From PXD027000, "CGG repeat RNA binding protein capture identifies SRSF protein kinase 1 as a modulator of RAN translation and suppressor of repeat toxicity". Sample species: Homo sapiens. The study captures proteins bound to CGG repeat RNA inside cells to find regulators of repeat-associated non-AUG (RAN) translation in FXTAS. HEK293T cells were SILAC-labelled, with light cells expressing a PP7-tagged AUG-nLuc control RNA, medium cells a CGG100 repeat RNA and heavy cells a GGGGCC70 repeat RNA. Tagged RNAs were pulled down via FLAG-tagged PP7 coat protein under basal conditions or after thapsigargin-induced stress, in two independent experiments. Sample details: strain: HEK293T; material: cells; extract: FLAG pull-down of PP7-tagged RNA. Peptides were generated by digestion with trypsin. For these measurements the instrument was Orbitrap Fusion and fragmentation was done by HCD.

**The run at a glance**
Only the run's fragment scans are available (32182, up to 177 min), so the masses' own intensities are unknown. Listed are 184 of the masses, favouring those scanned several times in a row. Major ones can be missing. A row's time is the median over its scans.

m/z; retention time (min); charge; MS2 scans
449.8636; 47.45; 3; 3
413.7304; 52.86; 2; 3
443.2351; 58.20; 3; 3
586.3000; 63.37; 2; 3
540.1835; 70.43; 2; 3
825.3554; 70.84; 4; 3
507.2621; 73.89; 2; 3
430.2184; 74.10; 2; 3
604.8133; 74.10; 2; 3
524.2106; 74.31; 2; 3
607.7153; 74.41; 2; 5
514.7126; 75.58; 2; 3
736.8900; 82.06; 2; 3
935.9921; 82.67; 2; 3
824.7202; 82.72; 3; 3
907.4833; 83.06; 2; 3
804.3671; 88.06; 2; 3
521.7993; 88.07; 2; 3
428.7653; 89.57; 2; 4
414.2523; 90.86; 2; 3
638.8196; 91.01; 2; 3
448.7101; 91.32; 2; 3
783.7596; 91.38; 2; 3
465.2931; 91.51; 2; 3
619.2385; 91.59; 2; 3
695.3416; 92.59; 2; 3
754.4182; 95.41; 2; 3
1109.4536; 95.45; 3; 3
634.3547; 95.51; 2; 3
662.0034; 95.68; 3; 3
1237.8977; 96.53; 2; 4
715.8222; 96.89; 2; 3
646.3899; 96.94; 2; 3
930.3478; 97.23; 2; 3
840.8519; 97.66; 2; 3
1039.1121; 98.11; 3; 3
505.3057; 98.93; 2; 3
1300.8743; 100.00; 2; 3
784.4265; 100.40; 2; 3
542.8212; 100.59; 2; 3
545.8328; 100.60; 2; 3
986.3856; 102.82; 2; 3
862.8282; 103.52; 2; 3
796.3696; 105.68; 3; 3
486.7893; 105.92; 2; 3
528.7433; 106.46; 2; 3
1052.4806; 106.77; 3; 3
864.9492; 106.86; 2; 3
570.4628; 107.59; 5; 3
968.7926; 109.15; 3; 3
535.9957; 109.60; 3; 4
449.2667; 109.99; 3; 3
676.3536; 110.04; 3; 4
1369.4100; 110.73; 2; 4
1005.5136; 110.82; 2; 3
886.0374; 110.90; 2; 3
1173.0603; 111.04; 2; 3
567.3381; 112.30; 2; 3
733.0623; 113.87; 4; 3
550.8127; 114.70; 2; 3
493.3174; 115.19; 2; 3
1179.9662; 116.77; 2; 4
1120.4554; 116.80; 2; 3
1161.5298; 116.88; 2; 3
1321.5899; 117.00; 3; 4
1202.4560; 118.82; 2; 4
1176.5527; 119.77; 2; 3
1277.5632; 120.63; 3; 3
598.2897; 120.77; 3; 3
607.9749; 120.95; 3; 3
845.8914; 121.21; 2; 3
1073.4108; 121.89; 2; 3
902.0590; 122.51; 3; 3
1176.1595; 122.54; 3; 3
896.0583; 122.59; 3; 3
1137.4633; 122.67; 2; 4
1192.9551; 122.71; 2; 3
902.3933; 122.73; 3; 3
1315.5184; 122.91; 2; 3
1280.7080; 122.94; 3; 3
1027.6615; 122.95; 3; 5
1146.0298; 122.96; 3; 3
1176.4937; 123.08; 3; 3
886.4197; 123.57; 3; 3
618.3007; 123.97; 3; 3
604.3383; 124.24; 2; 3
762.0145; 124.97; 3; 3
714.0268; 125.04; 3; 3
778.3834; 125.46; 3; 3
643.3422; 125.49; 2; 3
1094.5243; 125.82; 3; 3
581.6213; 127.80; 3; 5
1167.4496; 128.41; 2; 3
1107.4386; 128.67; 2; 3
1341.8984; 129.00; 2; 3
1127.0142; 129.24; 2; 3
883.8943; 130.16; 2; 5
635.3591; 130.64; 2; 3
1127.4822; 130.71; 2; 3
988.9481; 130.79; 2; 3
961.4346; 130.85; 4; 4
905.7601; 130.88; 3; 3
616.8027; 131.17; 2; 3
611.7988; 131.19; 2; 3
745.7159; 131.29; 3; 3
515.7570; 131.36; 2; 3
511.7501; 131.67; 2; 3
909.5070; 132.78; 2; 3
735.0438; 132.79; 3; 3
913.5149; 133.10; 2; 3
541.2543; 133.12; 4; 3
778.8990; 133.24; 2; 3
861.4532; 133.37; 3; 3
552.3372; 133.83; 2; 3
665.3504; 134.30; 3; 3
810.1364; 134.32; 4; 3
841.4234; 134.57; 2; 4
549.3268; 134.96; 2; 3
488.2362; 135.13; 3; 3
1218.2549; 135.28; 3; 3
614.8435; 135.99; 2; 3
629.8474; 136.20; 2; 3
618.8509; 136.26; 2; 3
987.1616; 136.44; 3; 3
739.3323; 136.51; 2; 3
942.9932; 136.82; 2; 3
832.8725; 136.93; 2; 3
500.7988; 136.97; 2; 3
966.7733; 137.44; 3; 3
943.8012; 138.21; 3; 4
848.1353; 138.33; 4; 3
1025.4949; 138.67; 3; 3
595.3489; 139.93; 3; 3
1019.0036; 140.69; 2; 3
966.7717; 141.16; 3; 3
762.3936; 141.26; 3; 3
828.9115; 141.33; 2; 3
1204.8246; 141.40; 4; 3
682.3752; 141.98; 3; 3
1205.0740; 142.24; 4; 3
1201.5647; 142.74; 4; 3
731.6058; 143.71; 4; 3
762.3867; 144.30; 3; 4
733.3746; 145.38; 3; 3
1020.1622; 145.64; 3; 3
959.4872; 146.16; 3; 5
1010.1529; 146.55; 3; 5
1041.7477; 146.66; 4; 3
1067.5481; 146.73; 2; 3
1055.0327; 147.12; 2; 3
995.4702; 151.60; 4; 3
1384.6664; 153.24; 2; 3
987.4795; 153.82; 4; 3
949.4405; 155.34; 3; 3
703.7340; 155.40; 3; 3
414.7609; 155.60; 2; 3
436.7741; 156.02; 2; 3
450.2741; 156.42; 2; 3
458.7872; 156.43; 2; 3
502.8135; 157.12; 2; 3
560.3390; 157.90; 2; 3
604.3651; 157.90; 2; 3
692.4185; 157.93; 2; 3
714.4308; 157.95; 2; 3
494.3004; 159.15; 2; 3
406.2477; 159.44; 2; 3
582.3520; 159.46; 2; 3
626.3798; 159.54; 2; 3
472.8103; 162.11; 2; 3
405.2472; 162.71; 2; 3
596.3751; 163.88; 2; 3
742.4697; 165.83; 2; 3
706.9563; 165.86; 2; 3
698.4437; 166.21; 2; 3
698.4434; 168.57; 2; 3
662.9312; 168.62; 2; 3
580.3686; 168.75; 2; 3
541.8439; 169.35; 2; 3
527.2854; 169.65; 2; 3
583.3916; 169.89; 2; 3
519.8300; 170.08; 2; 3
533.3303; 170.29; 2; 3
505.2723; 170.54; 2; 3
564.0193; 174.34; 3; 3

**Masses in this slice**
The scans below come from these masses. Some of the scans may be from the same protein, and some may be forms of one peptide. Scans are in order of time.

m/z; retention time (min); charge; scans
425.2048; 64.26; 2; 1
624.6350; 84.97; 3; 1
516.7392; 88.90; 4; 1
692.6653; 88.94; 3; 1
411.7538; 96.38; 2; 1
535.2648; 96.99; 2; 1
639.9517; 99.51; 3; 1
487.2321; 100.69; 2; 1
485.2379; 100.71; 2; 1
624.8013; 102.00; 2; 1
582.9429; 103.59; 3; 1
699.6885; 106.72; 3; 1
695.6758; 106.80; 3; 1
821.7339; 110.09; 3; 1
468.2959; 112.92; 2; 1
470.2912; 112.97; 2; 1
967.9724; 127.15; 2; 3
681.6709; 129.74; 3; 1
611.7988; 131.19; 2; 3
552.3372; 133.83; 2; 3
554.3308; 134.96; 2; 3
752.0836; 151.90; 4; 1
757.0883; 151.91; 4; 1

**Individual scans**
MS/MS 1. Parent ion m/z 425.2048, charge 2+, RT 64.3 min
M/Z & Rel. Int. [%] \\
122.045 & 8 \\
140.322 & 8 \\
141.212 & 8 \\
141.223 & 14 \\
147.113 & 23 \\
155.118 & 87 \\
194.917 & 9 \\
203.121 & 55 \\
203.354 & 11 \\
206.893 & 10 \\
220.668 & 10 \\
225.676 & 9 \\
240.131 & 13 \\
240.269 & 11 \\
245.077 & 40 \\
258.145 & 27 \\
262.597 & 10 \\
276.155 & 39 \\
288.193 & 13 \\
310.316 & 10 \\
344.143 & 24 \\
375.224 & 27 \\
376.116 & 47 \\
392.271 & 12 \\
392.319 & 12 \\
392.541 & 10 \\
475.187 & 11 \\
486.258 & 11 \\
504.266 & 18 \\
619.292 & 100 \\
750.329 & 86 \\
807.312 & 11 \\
Match: VMDEVEK
Confidence: high
Competing matches: none close
Assigned peaks:
- 147.113: y(1)
- 203.121: a(2)
- 245.077: int(DE)
- 258.145: y(2)-H2O
- 276.155: y(2)
- 344.143: int(DEV)
- 375.224: y(3)
- 376.116: int(MDE)
- 475.187: b(4)
- 486.258: y(4)-H2O
- 504.266: y(4)
- 619.292: y(5)
- 750.329: y(6)

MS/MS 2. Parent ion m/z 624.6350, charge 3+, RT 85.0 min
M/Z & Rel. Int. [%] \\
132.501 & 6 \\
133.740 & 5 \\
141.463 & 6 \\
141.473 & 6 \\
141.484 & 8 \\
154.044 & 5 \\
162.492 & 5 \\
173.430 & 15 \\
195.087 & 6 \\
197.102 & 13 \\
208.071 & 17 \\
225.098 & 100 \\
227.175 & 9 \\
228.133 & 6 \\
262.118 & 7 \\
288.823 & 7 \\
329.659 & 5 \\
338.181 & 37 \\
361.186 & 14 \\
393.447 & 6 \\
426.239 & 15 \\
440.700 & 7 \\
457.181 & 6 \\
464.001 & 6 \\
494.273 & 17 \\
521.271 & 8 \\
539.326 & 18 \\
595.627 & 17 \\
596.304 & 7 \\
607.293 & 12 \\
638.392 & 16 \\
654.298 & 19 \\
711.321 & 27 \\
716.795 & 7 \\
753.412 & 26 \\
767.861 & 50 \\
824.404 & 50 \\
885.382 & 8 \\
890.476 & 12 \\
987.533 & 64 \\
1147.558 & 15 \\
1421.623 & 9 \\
Match: SHLLNC(+57.02)C(+57.02)PHDVLSGTR(+6.02)
Confidence: high
Competing matches: none close
Assigned peaks:
- 197.102: a(2)
- 225.098: b(2)
- 227.175: int(LL)
- 228.133: int(LN)
- 338.181: b(3)
- 426.239: y(4)
- 494.273: y(9)++
- 539.326: y(5)
- 595.627: y(15)+++
- 638.392: y(6)
- 654.298: y(11)++
- 711.321: y(12)++
- 753.412: y(7)
- 767.861: y(13)++
- 824.404: y(14)++
- 890.476: y(8)
- 987.533: y(9)
- 1147.558: y(10)
- 1421.623: y(12)

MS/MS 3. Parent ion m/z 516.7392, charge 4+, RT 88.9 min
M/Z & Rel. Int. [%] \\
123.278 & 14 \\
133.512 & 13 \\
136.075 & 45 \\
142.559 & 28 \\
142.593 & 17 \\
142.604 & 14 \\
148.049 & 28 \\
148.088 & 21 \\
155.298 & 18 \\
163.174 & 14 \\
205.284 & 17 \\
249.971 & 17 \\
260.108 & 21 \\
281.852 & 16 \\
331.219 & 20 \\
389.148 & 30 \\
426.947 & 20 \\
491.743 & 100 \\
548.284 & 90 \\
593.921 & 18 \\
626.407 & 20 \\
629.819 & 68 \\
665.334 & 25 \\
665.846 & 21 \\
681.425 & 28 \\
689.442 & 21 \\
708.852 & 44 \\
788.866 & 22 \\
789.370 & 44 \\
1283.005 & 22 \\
Match: VC(+57.02)EVC(+57.02)SAYLGLHDNDRR
Confidence: high
Competing matches: none close
Assigned peaks:
- 136.075: imm Y
- 260.108: b(2)
- 331.219: y(2)
- 389.148: b(3)
- 491.743: y(8)++
- 548.284: y(9)++
- 629.819: y(10)++
- 665.334: y(11)++
- 708.852: y(12)++
- 788.866: y(13)++

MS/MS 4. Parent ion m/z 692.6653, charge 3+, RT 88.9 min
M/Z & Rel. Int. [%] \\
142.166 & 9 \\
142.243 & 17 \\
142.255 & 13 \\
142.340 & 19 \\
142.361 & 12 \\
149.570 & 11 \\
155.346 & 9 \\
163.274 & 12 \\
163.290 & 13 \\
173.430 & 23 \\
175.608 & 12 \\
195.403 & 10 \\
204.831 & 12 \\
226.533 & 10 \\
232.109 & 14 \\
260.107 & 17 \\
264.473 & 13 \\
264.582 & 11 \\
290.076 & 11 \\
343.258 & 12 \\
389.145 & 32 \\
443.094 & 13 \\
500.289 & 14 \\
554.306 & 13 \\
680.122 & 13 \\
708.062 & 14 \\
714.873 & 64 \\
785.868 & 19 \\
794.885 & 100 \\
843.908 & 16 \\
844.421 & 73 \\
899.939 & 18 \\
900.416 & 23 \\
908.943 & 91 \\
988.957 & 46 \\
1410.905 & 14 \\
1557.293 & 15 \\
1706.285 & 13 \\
Compared with scan 3, the neutral mass is about 12.05 Da heavier. Shared peaks include scan 3's b(2) and b(3). Moved by the same mass, divided by the ion's charge: that scan's y(2) to 343.258, y(9)++ to 554.306, y(12)++ to 714.873, y(13)++ to 794.885.
Match: VC(+57.02)EVC(+57.02)SAYLGLHDNDR(+6.02)R(+6.02)
Confidence: fairly high
Competing matches: none close
Assigned peaks:
- 232.109: a(2)
- 260.107: b(2)
- 343.258: y(2)
- 389.145: b(3)
- 554.306: y(9)++
- 714.873: y(12)++
- 794.885: y(13)++
- 844.421: y(14)++
- 899.939: y(15)-H2O++
- 900.416: y(15)-NH3++
- 908.943: y(15)++
- 988.957: y(16)++

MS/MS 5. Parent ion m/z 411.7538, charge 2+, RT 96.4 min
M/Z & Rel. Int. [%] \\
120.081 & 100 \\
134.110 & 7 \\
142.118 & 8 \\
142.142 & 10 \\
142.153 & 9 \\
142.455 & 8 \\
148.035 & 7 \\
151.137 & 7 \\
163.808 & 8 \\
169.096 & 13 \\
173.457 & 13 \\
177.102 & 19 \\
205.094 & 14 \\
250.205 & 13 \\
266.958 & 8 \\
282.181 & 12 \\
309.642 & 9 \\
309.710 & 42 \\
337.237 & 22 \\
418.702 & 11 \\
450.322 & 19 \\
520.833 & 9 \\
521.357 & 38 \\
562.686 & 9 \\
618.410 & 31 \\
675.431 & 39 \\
Match: FGPALSVK(+4.03)
Confidence: high
Competing matches: none close
Assigned peaks:
- 120.081: imm F
- 134.110: y(1)-NH3
- 151.137: y(1)
- 169.096: int(PA)
- 177.102: a(2)
- 205.094: b(2)
- 250.205: y(2)
- 282.181: int(PAL)
- 309.710: y(6)++
- 337.237: y(3)
- 450.322: y(4)
- 521.357: y(5)
- 618.410: y(6)
- 675.431: y(7)

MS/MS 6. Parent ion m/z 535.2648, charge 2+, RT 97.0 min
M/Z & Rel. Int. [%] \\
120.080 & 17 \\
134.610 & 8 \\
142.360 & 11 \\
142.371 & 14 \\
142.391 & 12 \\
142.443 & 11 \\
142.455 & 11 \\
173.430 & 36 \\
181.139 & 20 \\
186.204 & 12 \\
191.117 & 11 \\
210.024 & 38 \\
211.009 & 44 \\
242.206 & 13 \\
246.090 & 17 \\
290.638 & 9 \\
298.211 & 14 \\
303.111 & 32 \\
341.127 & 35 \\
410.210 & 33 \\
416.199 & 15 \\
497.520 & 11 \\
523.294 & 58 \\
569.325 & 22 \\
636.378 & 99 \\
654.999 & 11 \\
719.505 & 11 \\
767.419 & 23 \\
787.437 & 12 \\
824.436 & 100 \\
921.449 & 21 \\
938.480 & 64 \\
Match: MNGMLLNDR(+6.02)
Confidence: high
Competing matches: none close
Assigned peaks:
- 181.139: y(1)
- 246.090: b(2)
- 303.111: b(3)
- 410.210: y(3)
- 416.199: int(NGML)
- 523.294: y(4)
- 636.378: y(5)
- 767.419: y(6)
- 824.436: y(7)
- 921.449: y(8)-NH3
- 938.480: y(8)

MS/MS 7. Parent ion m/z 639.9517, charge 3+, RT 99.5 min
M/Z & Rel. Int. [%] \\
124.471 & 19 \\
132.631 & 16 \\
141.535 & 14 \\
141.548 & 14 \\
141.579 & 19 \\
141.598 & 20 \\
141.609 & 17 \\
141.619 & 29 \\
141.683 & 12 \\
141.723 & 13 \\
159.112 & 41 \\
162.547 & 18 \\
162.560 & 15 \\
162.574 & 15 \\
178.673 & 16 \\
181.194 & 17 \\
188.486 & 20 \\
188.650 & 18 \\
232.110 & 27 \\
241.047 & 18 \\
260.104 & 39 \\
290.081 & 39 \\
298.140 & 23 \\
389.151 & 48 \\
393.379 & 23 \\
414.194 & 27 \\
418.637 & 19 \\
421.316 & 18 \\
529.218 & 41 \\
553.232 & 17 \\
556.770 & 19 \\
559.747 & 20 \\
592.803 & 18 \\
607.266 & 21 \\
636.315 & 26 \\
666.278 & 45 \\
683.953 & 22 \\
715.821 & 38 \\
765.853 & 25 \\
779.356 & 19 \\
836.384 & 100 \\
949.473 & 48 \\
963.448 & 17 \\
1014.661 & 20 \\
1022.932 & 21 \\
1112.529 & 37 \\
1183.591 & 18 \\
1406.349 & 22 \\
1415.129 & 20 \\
Compared with scan 3, the neutral mass is about 146.09 Da lighter. Recurring here: that scan's b(2) and b(3). Shifted by that mass, divided by the ion's charge: scan 3's y(10)++ to 556.770 (y(9)++ here), y(13)++ to 715.821 (y(12)++ here).
Match: VC(+57.02)EVC(+57.02)SAYLGLHDNDR(+10.01)
Confidence: high
Competing matches: none close
Assigned peaks:
- 232.110: a(2)
- 260.104: b(2)
- 290.081: int(C(+57.02)E)
- 389.151: b(3)
- 414.194: y(3)
- 529.218: y(4)
- 556.770: y(9)++
- 666.278: y(5)
- 715.821: y(12)++
- 779.356: y(6)
- 836.384: y(7)
- 949.473: y(8)
- 1112.529: y(9)
- 1183.591: y(10)

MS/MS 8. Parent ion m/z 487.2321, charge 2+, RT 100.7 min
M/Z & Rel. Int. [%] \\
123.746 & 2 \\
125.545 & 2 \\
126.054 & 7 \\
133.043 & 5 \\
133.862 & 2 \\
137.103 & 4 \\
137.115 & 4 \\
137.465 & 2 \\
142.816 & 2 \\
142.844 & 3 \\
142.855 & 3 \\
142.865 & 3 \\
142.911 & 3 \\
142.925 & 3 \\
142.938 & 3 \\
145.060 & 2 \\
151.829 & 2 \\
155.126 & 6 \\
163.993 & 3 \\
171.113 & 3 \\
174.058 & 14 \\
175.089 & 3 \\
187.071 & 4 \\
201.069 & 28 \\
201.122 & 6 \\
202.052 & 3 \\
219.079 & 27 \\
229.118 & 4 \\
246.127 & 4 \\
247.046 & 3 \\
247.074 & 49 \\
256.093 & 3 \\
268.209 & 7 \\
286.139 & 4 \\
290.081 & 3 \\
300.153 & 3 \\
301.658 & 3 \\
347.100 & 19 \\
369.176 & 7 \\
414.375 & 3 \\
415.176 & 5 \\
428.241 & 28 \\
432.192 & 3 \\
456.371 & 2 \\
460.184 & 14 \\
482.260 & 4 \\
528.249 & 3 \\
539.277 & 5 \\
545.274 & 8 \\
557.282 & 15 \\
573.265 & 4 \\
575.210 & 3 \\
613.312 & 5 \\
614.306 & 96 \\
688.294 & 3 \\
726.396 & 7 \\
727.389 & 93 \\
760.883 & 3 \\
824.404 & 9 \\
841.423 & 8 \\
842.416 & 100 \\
Match: MDLGEC(+57.02)LK(+8.01)
Confidence: high
Competing matches: none close
Assigned peaks:
- 133.043: imm C(cam)
- 137.115: y(1)-H2O
- 155.126: y(1)
- 171.113: int(LG)
- 187.071: int(GE)
- 201.122: int(DL-CO)
- 219.079: a(2)
- 229.118: int(DL)
- 247.074: b(2)
- 268.209: y(2)
- 286.139: int(DLG)
- 290.081: int(EC(+57.02))
- 300.153: int(LGE)
- 347.100: int(GEC(+57.02))
- 428.241: y(3)
- 460.184: int(LGEC(+57.02))
- 539.277: y(4)-H2O
- 557.282: y(4)
- 614.306: y(5)
- 727.389: y(6)
- 824.404: y(7)-H2O
- 842.416: y(7)

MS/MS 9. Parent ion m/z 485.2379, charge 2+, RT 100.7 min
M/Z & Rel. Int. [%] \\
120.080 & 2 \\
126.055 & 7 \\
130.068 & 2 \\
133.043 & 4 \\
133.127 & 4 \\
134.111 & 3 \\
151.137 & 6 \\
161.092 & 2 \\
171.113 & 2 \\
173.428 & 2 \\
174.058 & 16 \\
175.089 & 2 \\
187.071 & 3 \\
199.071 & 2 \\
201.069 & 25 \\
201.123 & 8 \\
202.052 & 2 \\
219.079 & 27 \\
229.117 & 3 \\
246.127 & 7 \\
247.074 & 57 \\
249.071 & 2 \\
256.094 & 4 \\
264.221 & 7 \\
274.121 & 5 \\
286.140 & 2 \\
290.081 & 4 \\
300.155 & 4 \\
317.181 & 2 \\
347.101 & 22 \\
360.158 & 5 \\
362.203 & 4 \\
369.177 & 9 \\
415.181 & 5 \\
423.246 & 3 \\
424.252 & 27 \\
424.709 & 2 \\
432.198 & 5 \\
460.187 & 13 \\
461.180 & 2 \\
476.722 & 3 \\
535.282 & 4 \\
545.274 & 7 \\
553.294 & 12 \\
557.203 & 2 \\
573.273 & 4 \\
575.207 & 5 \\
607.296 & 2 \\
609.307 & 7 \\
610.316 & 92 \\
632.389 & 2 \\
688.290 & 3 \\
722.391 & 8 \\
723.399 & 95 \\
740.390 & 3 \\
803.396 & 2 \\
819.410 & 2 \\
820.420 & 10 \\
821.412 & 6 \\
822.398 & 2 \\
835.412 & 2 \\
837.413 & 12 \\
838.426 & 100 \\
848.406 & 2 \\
Relative to scan 8, the neutral mass is about 3.99 Da lighter. Recurring here: scan 8's b(2). Moved by the same mass: scan 8's y(1) to 151.137, y(2) to 264.221, y(3) to 424.252, y(4) to 553.294, y(5) to 610.316.
Match: MDLGEC(+57.02)LK(+4.03)
Confidence: high
Competing matches: none close
Assigned peaks:
- 133.043: imm C(cam)
- 133.127: y(1)-H2O
- 134.111: y(1)-NH3
- 151.137: y(1)
- 171.113: int(LG)
- 187.071: int(GE)
- 201.123: int(DL-CO)
- 219.079: a(2)
- 229.117: int(DL)
- 246.127: int(C(+57.02)L-CO)
- 247.074: b(2)
- 264.221: y(2)
- 274.121: int(C(+57.02)L)
- 286.140: int(DLG)
- 290.081: int(EC(+57.02))
- 300.155: int(LGE)
- 347.101: int(GEC(+57.02))
- 360.158: b(3)
- 362.203: y(6)++
- 415.181: int(DLGE)
- 424.252: y(3)
- 460.187: int(LGEC(+57.02))
- 476.722: parent-NH3++
- 535.282: y(4)-H2O
- 553.294: y(4)
- 610.316: y(5)
- 723.399: y(6)
- 820.420: y(7)-H2O
- 838.426: y(7)

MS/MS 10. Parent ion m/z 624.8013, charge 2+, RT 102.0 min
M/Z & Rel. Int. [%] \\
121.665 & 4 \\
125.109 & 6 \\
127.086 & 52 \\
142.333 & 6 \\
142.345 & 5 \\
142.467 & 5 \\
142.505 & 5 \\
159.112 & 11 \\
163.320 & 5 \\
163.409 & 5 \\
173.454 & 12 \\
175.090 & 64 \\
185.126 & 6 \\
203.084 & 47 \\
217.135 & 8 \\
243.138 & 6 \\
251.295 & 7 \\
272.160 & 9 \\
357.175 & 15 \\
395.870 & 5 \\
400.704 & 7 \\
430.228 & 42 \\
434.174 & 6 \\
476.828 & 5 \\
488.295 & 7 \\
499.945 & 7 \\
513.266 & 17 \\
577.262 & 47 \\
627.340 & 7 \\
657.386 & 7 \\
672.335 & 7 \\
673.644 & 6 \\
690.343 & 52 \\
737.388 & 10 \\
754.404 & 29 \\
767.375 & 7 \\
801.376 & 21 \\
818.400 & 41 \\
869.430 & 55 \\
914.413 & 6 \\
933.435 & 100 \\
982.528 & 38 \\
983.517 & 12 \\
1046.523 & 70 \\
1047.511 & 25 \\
Match: AMLDQLM(+15.99)GTSR(+10.01)
Confidence: high
Competing matches: none close
Assigned peaks:
- 175.090: a(2)
- 185.126: y(1)
- 203.084: b(2)
- 272.160: y(2)
- 357.175: int(LDQ)
- 400.704: y(7)-H2O++
- 430.228: y(4)
- 513.266: y(5)-CH4SO
- 577.262: y(5)
- 672.335: b(6)
- 690.343: y(6)
- 754.404: y(7)-CH4SO
- 818.400: y(7)
- 869.430: y(8)-CH4SO
- 933.435: y(8)
- 1046.523: y(9)

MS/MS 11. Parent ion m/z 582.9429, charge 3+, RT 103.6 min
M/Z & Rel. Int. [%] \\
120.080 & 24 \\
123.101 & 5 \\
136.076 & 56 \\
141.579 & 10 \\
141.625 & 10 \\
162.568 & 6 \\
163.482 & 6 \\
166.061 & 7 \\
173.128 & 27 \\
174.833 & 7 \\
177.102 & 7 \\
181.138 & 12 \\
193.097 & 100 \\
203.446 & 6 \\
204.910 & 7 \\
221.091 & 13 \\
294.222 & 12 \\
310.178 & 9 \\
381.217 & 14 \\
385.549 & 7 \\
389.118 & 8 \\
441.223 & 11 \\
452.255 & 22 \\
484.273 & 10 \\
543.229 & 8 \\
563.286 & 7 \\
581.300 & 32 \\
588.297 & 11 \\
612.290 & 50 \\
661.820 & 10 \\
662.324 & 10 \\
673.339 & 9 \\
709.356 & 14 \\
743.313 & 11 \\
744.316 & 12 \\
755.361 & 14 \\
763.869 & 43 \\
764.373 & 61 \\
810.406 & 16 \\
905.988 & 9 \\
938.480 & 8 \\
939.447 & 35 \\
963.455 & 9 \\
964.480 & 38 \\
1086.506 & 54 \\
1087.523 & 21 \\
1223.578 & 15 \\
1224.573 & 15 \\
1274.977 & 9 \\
Match: GYGFVHFETQEAAER(+6.02)
Confidence: high
Competing matches: none close
Assigned peaks:
- 120.080: imm F
- 136.076: imm Y
- 181.138: y(1)
- 193.097: a(2)
- 221.091: b(2)
- 310.178: y(2)
- 381.217: y(3)
- 441.223: int(GFVH)
- 452.255: y(4)
- 563.286: y(5)-H2O
- 581.300: y(5)
- 612.290: y(10)++
- 661.820: y(11)++
- 662.324: y(11)++ isotope
- 709.356: y(6)
- 755.361: y(13)-NH3++
- 763.869: y(13)++
- 764.373: y(13)++ isotope
- 810.406: y(7)
- 939.447: y(8)
- 1086.506: y(9)
- 1223.578: y(10)
- 1224.573: y(10) isotope

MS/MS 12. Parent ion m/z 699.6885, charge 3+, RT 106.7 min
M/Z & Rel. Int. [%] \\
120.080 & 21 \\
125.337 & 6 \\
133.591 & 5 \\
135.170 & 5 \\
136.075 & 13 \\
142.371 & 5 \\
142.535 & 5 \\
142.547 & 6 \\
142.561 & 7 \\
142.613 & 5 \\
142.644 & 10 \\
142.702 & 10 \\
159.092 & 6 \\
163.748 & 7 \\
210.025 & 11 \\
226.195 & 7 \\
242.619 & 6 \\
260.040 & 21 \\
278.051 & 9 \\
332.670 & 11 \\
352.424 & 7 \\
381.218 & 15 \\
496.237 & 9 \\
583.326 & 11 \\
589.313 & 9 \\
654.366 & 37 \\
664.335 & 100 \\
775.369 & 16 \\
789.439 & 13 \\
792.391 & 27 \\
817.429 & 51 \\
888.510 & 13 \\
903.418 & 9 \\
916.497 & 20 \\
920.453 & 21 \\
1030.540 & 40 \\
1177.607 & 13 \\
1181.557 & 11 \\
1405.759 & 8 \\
Match: R(+6.02)SLGYAYVNFQQPADAER(+6.02)
Confidence: high
Competing matches: none close
Assigned peaks:
- 120.080: imm F
- 136.075: imm Y
- 332.670: y(6)++
- 381.218: y(3)
- 583.326: b(5)
- 589.313: b(10)++
- 654.366: b(6)
- 664.335: y(6)
- 775.369: y(7)-NH3
- 789.439: a(7)
- 792.391: y(7)
- 817.429: b(7)
- 903.418: y(8)-NH3
- 916.497: b(8)
- 920.453: y(8)
- 1030.540: b(9)
- 1177.607: b(10)
- 1181.557: y(10)

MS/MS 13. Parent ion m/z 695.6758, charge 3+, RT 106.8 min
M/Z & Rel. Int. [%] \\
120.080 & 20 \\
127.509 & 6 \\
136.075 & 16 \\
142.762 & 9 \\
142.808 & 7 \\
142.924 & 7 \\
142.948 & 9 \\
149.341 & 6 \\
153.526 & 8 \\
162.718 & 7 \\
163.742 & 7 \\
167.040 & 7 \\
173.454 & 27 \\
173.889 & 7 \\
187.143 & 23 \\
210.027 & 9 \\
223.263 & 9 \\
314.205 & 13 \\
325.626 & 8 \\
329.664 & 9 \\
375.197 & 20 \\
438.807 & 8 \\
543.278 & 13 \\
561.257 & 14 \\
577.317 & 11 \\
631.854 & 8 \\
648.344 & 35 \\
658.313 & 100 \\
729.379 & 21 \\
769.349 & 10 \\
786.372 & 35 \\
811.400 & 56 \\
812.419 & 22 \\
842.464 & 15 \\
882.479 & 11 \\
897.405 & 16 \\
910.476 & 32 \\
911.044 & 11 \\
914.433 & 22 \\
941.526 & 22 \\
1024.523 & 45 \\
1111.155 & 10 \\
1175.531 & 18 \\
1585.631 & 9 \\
Match: RSLGYAYVNFQQPADAER
Confidence: high
Competing matches: none close
Assigned peaks:
- 120.080: imm F
- 136.075: imm Y
- 329.664: y(6)++
- 375.197: y(3)
- 561.257: y(5)
- 577.317: b(5)
- 648.344: b(6)
- 658.313: y(6)
- 769.349: y(7)-NH3
- 786.372: y(7)
- 811.400: b(7)
- 882.479: a(8)
- 897.405: y(8)-NH3
- 910.476: b(8)
- 914.433: y(8)
- 1024.523: b(9)
- 1175.531: y(10)

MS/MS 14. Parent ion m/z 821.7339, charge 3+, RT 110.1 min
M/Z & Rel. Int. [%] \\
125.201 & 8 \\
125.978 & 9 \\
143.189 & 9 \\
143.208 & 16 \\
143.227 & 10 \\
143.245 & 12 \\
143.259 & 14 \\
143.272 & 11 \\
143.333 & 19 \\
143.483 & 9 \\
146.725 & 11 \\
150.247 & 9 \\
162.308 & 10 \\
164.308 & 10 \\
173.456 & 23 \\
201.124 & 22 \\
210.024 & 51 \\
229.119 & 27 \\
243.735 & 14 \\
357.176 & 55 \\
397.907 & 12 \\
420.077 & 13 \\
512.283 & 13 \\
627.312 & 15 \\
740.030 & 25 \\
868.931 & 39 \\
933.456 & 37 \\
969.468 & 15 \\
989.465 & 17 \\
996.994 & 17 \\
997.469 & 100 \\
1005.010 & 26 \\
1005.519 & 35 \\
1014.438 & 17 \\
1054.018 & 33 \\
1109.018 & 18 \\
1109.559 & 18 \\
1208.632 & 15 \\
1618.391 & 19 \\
Match: VEQLGAEGNVEESQK(+8.01)VMDEVEK(+8.01)
Confidence: fairly high
Competing matches: none close
Assigned peaks:
- 201.124: a(2)
- 229.119: b(2)
- 357.176: b(3)
- 512.283: y(4)
- 627.312: y(5)
- 868.931: y(15)++
- 933.456: y(16)++
- 997.469: y(18)++
- 1054.018: y(19)++
- 1109.018: y(20)-H2O++
- 1208.632: y(10)

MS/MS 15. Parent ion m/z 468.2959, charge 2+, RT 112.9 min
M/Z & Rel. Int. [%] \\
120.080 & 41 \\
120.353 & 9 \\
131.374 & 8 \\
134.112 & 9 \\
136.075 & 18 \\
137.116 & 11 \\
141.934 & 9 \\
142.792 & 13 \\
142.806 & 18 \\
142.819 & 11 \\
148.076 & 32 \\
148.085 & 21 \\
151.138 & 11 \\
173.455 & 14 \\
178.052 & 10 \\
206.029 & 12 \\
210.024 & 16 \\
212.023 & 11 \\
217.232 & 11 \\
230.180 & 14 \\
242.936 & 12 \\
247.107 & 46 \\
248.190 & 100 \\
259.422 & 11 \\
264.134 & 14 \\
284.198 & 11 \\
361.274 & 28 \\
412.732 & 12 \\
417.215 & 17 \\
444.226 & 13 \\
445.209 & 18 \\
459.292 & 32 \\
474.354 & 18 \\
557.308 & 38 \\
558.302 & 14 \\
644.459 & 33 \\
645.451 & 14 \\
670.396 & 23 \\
Match: QYGLILPK(+4.03)
Confidence: high
Competing matches: none close
Assigned peaks:
- 134.112: y(1)-NH3
- 136.075: imm Y
- 151.138: y(1)
- 230.180: y(2)-H2O
- 248.190: y(2)
- 264.134: a(2)
- 284.198: int(GLI)
- 361.274: y(3)
- 444.226: b(4)-H2O
- 445.209: b(4)-NH3
- 459.292: parent-H2O++
- 474.354: y(4)
- 557.308: b(5)-H2O
- 644.459: y(6)
- 670.396: b(6)-H2O

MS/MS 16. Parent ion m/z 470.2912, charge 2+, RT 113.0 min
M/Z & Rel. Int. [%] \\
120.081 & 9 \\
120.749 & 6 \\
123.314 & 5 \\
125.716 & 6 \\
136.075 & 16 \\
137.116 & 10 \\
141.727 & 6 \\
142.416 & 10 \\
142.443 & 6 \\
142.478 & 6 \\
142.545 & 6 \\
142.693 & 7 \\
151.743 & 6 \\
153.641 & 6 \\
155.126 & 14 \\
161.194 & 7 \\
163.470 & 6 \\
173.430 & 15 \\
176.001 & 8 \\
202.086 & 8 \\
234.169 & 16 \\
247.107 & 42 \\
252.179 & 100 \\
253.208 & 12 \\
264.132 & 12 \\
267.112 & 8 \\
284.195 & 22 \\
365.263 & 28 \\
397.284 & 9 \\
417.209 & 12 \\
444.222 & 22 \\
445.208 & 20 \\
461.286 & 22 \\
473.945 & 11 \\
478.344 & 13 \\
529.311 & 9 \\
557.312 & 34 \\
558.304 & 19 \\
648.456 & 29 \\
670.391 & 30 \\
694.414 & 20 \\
Compared with scan 15, this peptide measures about 3.99 Da heavier. Moved by the same mass: scan 15's y(1) to 155.126, y(2) to 252.179, y(3) to 365.263, y(4) to 478.344, y(6) to 648.456.
Match: QYGLILPK(+8.01)
Confidence: high
Competing matches: none close
Assigned peaks:
- 136.075: imm Y
- 137.116: y(1)-H2O
- 155.126: y(1)
- 234.169: y(2)-H2O
- 252.179: y(2)
- 264.132: a(2)
- 284.195: int(GLI)
- 365.263: y(3)
- 444.222: b(4)-H2O
- 445.208: b(4)-NH3
- 461.286: parent-H2O++
- 478.344: y(4)
- 557.312: b(5)-H2O
- 648.456: y(6)
- 670.391: b(6)-H2O

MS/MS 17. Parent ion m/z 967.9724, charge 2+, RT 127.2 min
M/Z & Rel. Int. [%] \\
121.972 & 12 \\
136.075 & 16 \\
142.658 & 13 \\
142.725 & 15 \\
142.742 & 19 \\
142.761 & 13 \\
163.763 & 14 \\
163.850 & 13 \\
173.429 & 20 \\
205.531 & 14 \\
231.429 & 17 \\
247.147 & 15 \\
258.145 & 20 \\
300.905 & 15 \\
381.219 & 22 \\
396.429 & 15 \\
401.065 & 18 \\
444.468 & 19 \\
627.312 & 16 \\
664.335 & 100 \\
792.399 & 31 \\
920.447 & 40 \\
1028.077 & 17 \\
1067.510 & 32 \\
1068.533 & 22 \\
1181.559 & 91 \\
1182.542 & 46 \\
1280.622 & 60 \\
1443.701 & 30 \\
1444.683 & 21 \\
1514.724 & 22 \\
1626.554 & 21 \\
Relative to scan 12, this peptide measures about 162.11 Da lighter. Shared peaks include that scan's y(3), y(6), y(7), y(8) and y(10).
Match: SLGYAYVNFQQPADAER(+6.02)
Confidence: high
Competing matches: none close
Assigned peaks:
- 136.075: imm Y
- 258.145: b(3)
- 381.219: y(3)
- 664.335: y(6)
- 792.399: y(7)
- 920.447: y(8)
- 1067.510: y(9)
- 1181.559: y(10)
- 1280.622: y(11)
- 1443.701: y(12)
- 1514.724: y(13)

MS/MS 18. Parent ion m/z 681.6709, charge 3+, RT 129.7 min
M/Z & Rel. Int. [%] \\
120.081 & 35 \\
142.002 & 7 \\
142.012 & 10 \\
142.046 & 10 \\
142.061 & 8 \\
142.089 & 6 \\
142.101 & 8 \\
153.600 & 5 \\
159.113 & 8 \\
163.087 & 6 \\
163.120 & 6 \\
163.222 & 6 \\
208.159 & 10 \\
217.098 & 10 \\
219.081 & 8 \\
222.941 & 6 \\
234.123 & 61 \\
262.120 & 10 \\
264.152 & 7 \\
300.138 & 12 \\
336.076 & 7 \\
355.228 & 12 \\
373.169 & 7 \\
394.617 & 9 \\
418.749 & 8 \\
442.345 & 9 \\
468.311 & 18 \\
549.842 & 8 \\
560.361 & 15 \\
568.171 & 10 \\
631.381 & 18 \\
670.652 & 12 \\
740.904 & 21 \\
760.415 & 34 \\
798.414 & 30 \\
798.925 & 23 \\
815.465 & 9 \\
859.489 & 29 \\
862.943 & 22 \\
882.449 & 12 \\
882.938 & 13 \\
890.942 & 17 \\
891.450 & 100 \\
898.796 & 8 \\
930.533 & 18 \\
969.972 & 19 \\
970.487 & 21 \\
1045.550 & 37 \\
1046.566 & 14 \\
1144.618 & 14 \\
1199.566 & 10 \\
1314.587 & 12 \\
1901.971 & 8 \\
Match: NFGEDMDDER(+6.02)LK(+4.03)DLFGK(+4.03)
Confidence: high
Competing matches: none close
Assigned peaks:
- 120.081: imm F
- 208.159: y(2)
- 234.123: a(2)
- 262.120: b(2)
- 355.228: y(3)
- 468.311: y(4)
- 560.361: y(9)++
- 740.904: y(12)++
- 798.414: y(13)++
- 862.943: y(14)++
- 882.449: y(15)-H2O++
- 882.938: y(15)-NH3++
- 891.450: y(15)++

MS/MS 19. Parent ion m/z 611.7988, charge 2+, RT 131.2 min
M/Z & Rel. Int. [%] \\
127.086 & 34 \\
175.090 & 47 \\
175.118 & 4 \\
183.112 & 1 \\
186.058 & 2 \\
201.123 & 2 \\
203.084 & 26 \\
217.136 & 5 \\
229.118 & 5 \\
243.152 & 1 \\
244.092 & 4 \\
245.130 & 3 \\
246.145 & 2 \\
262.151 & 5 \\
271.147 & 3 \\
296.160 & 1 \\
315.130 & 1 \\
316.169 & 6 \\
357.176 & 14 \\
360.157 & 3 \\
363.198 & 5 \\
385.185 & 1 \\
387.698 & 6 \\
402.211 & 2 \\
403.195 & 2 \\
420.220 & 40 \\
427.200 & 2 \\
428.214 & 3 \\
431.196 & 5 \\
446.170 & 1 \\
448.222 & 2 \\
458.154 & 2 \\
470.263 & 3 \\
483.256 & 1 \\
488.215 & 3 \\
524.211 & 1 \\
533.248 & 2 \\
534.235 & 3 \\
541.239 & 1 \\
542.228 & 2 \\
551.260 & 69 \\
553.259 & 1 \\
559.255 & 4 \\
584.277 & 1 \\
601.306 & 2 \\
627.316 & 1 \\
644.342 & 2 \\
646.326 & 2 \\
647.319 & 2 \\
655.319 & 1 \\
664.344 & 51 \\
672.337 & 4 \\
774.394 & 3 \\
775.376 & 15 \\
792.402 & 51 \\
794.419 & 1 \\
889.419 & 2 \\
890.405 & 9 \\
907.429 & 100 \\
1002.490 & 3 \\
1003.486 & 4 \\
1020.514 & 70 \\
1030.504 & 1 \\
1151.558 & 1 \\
Against scan 10, the neutral mass is about 26.00 Da lighter. Shared peaks include that scan's b(2) and b(6). Shifted by that mass: scan 10's y(5) to 551.260, y(6) to 664.344, y(7) to 792.402, y(8) to 907.429, y(9) to 1020.514.
Match: AMLDQLMGTSR
Confidence: high
Competing matches: none close
Assigned peaks:
- 175.090: a(2)
- 175.118: y(1)
- 201.123: int(LD-CO)
- 203.084: b(2)
- 217.136: int(ML-CO)
- 229.118: int(LD)
- 244.092: int(DQ)
- 245.130: int(ML)
- 262.151: y(2)
- 316.169: b(3)
- 357.176: int(LDQ)
- 360.157: int(MLD)
- 363.198: y(3)
- 387.698: y(7)-H2O++
- 402.211: y(4)-H2O
- 403.195: y(4)-NH3
- 420.220: y(4)
- 431.196: b(4)
- 470.263: int(LDQL)
- 488.215: int(MLDQ)
- 533.248: y(5)-H2O
- 534.235: y(5)-NH3
- 541.239: b(5)-H2O
- 542.228: b(5)-NH3
- 551.260: y(5)
- 559.255: b(5)
- 644.342: a(6)
- 647.319: y(6)-NH3
- 664.344: y(6)
- 672.337: b(6)
- 774.394: y(7)-H2O
- 775.376: y(7)-NH3
- 792.402: y(7)
- 889.419: y(8)-H2O
- 890.405: y(8)-NH3
- 907.429: y(8)
- 1003.486: y(9)-NH3
- 1020.514: y(9)
- 1151.558: y(10)

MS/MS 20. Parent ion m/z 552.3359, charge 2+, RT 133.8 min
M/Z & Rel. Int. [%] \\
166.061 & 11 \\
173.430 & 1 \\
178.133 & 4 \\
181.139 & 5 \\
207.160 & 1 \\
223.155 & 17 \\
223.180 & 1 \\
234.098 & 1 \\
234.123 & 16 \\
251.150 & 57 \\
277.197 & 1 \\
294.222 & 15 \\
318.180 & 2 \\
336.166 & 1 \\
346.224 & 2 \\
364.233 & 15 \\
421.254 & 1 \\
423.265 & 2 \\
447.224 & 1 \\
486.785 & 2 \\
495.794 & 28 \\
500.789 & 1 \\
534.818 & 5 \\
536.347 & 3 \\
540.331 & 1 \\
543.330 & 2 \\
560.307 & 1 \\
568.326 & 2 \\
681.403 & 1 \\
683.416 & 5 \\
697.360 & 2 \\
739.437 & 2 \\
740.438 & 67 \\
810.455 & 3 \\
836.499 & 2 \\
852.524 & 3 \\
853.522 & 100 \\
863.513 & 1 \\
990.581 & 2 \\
Match: LHLGFIEIR(+6.02)
Confidence: high
Competing matches: none close
Assigned peaks:
- 181.139: y(1)
- 223.155: a(2)
- 251.150: b(2)
- 277.197: y(2)-NH3
- 294.222: y(2)
- 318.180: int(LGF)
- 346.224: b(3)-H2O
- 364.233: b(3)
- 421.254: b(4)
- 423.265: y(3)
- 447.224: int(GFIE)
- 486.785: y(8)-H2O++
- 495.794: y(8)++
- 536.347: y(4)
- 540.331: a(5)
- 543.330: parent-H2O++
- 568.326: b(5)
- 681.403: b(6)
- 683.416: y(5)
- 740.438: y(6)
- 810.455: b(7)
- 836.499: y(7)-NH3
- 853.522: y(7)
- 990.581: y(8)

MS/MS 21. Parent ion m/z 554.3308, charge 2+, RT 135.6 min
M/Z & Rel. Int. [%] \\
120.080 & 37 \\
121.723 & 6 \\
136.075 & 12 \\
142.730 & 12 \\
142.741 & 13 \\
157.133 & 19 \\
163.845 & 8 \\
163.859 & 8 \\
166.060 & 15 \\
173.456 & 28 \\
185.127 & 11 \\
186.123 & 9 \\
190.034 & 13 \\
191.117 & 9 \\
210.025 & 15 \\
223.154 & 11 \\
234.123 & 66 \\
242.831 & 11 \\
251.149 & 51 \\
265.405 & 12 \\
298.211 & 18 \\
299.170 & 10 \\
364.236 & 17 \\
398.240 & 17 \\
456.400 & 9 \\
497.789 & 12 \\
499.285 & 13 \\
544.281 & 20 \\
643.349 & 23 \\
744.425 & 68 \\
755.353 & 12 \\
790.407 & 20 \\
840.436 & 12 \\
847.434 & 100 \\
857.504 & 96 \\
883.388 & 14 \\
Compared with scan 20, this peptide measures about 3.99 Da heavier. The peaks in common include that scan's b(2) and b(3). Shifted by that mass, divided by the ion's charge: that scan's y(1) to 185.127, y(2) to 298.211, y(6) to 744.425, y(7) to 857.504, y(8)++ to 497.789.
Match: LHLGFIEIR(+10.01)
Confidence: high
Competing matches: none close
Assigned peaks:
- 120.080: imm F
- 185.127: y(1)
- 223.154: a(2)
- 251.149: b(2)
- 298.211: y(2)
- 364.236: b(3)
- 497.789: y(8)++
- 744.425: y(6)
- 857.504: y(7)

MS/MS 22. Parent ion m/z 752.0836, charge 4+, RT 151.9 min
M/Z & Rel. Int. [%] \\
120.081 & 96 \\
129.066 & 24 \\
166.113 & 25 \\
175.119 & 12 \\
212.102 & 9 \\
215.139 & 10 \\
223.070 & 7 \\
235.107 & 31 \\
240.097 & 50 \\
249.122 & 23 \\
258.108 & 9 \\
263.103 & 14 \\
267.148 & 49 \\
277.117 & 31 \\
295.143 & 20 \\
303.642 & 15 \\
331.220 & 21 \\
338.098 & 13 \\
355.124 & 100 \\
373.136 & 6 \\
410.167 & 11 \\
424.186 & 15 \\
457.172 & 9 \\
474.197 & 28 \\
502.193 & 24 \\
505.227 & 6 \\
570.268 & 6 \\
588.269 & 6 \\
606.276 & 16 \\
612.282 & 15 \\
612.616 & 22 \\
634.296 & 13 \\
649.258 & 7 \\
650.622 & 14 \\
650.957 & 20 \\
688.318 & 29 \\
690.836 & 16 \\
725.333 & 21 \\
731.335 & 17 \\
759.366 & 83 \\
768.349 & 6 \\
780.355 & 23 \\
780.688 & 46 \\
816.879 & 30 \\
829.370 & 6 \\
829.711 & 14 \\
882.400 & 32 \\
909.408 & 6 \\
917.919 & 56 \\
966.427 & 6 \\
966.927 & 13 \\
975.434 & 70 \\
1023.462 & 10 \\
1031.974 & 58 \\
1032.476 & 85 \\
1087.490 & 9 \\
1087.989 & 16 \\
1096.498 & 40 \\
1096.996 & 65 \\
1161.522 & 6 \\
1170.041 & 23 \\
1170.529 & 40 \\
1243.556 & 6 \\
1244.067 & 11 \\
Match: EQDFFFELDAMDHLQSFIADC(+57.02)DRR
Confidence: high
Competing matches: none close
Assigned peaks:
- 120.081: imm F
- 166.113: y(2)++
- 175.119: y(1)
- 235.107: int(SF)
- 240.097: b(2)-H2O
- 249.122: int(FE-CO)
- 258.108: b(2)
- 263.103: int(DF)
- 267.148: int(FF-CO)
- 277.117: int(FE)
- 295.143: int(FF)
- 303.642: y(4)++
- 331.220: y(2)
- 355.124: b(3)-H2O
- 373.136: b(3)
- 424.186: int(FFE)
- 502.193: b(4)-H2O
- 505.227: int(FELD)
- 570.268: y(9)++
- 588.269: y(4)-H2O
- 606.276: y(4)
- 612.282: y(15)+++
- 612.616: y(15)+++ isotope
- 634.296: y(10)++
- 649.258: b(5)-H2O
- 650.622: y(16)+++
- 650.957: y(16)+++ isotope
- 688.318: y(17)+++
- 690.836: y(11)++
- 731.335: y(18)+++
- 759.366: y(12)++
- 780.355: y(19)+++
- 780.688: y(19)+++ isotope
- 816.879: y(13)++
- 882.400: y(14)++
- 909.408: y(15)-NH3++
- 917.919: y(15)++
- 966.427: y(16)-H2O++
- 966.927: y(16)-NH3++
- 975.434: y(16)++
- 1023.462: y(17)-NH3++
- 1031.974: y(17)++
- 1032.476: y(17)++ isotope
- 1087.490: y(18)-H2O++
- 1087.989: y(18)-NH3++
- 1096.498: y(18)++
- 1096.996: y(18)++ isotope
- 1161.522: y(19)-NH3++
- 1243.556: y(20)++
- 1244.067: y(20)++ isotope

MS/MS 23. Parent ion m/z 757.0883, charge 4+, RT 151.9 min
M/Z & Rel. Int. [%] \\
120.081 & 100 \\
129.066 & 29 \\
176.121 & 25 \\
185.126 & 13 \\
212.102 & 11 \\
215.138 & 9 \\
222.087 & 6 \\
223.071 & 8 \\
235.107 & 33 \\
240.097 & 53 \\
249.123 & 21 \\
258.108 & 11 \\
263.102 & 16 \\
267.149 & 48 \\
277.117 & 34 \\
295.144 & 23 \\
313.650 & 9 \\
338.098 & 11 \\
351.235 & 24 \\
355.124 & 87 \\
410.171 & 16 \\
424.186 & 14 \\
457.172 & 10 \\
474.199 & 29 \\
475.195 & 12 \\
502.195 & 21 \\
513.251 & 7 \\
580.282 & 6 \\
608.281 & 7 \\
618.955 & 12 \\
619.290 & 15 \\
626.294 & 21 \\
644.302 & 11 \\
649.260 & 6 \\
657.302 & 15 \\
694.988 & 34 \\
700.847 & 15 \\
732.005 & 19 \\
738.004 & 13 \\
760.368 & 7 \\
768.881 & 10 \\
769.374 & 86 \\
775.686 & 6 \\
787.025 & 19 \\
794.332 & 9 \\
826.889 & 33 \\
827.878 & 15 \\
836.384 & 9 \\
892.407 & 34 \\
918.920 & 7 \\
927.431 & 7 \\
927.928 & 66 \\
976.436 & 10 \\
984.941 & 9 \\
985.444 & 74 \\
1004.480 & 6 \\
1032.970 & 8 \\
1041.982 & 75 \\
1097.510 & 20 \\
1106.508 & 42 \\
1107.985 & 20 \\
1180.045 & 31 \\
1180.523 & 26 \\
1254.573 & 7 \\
Relative to scan 22, this peptide measures about 20.02 Da heavier. Shared peaks include that scan's b(2). Moved by the same mass, divided by the ion's charge: scan 22's y(2) to 351.235, y(2)++ to 176.121, y(4) to 626.294, y(4)++ to 313.650, y(9)++ to 580.282.
Match: EQDFFFELDAMDHLQSFIADC(+57.02)DR(+10.01)R(+10.01)
Confidence: high
Competing matches: none close
Assigned peaks:
- 120.081: imm F
- 176.121: y(2)++
- 185.126: y(1)
- 235.107: int(SF)
- 240.097: b(2)-H2O
- 249.123: int(FE-CO)
- 258.108: b(2)
- 263.102: int(DF)
- 267.149: int(FF-CO)
- 277.117: int(FE)
- 295.144: int(FF)
- 313.650: y(4)++
- 351.235: y(2)
- 355.124: b(3)-H2O
- 410.171: int(DFF)
- 424.186: int(FFE)
- 502.195: b(4)-H2O
- 513.251: y(12)+++
- 580.282: y(9)++
- 608.281: y(4)-H2O
- 618.955: y(15)+++
- 619.290: y(15)+++ isotope
- 626.294: y(4)
- 644.302: y(10)++
- 649.260: b(5)-H2O
- 657.302: y(16)+++
- 694.988: y(17)+++
- 700.847: y(11)++
- 738.004: y(18)+++
- 760.368: y(12)-H2O++
- 769.374: y(12)++
- 787.025: y(19)+++
- 826.889: y(13)++
- 892.407: y(14)++
- 918.920: y(15)-H2O++
- 927.928: y(15)++
- 976.436: y(16)-H2O++
- 985.444: y(16)++
- 1032.970: y(17)-H2O++
- 1041.982: y(17)++
- 1097.510: y(18)-H2O++
- 1106.508: y(18)++
- 1180.045: y(19)++

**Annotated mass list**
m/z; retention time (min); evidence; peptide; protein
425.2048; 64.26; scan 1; VMDEVEK; LUC7L2
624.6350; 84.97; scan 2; SHLLNC(+57.02)C(+57.02)PHDVLSGTR(+6.02); LUC7L2
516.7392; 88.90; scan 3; VC(+57.02)EVC(+57.02)SAYLGLHDNDRR; LUC7L2 (or a close relative)
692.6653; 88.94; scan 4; VC(+57.02)EVC(+57.02)SAYLGLHDNDR(+6.02)R(+6.02); LUC7L2 (or a close relative)
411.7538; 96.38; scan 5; FGPALSVK(+4.03); PABPC1 (or a close relative)
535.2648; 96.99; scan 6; MNGMLLNDR(+6.02); PABPC1 (or a close relative)
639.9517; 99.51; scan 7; VC(+57.02)EVC(+57.02)SAYLGLHDNDR(+10.01); LUC7L2 (or a close relative)
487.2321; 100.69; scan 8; MDLGEC(+57.02)LK(+8.01); LUC7L2
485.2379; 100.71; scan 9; MDLGEC(+57.02)LK(+4.03); LUC7L2
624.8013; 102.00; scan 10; AMLDQLM(+15.99)GTSR(+10.01); LUC7L2
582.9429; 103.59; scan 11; GYGFVHFETQEAAER(+6.02); PABPC1
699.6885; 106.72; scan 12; R(+6.02)SLGYAYVNFQQPADAER(+6.02); PABPC1 (or a close relative)
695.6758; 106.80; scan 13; RSLGYAYVNFQQPADAER; PABPC1 (or a close relative)
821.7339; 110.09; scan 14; VEQLGAEGNVEESQK(+8.01)VMDEVEK(+8.01); LUC7L2
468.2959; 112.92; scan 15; QYGLILPK(+4.03); NSRP1
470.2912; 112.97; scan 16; QYGLILPK(+8.01); NSRP1
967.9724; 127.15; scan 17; SLGYAYVNFQQPADAER(+6.02); PABPC1 (or a close relative)
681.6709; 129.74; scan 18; NFGEDMDDER(+6.02)LK(+4.03)DLFGK(+4.03); PABPC1 (or a close relative)
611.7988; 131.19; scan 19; AMLDQLMGTSR; LUC7L2
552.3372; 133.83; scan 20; LHLGFIEIR(+6.02); LUC7L2
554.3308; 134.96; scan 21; LHLGFIEIR(+10.01); LUC7L2
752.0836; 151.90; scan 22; EQDFFFELDAMDHLQSFIADC(+57.02)DRR; LUC7L2
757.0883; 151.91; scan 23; EQDFFFELDAMDHLQSFIADC(+57.02)DR(+10.01)R(+10.01); LUC7L2

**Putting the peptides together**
- Scans 1, 2, 3, 4, 7, 8, 9, 10, 14, 19, 20, 21, 22 and 23: 9 peptides of Putative RNA-binding protein Luc7-like 2 (LUC7L2, Q9Y383). These scans cover residues 9-19, 38-61, 77-100, 140-161, 189-205 and 214-222 of its 392 residues. 2 of the peptides could also come from a close relative.
- Scans 5, 6, 11, 12, 13, 17 and 18: 6 peptides of Polyadenylate-binding protein 1 (PABPC1, P11940). These scans cover residues 50-67, 139-153, 158-166 and 197-221 of its 636 residues. 5 of the peptides could also come from a close relative.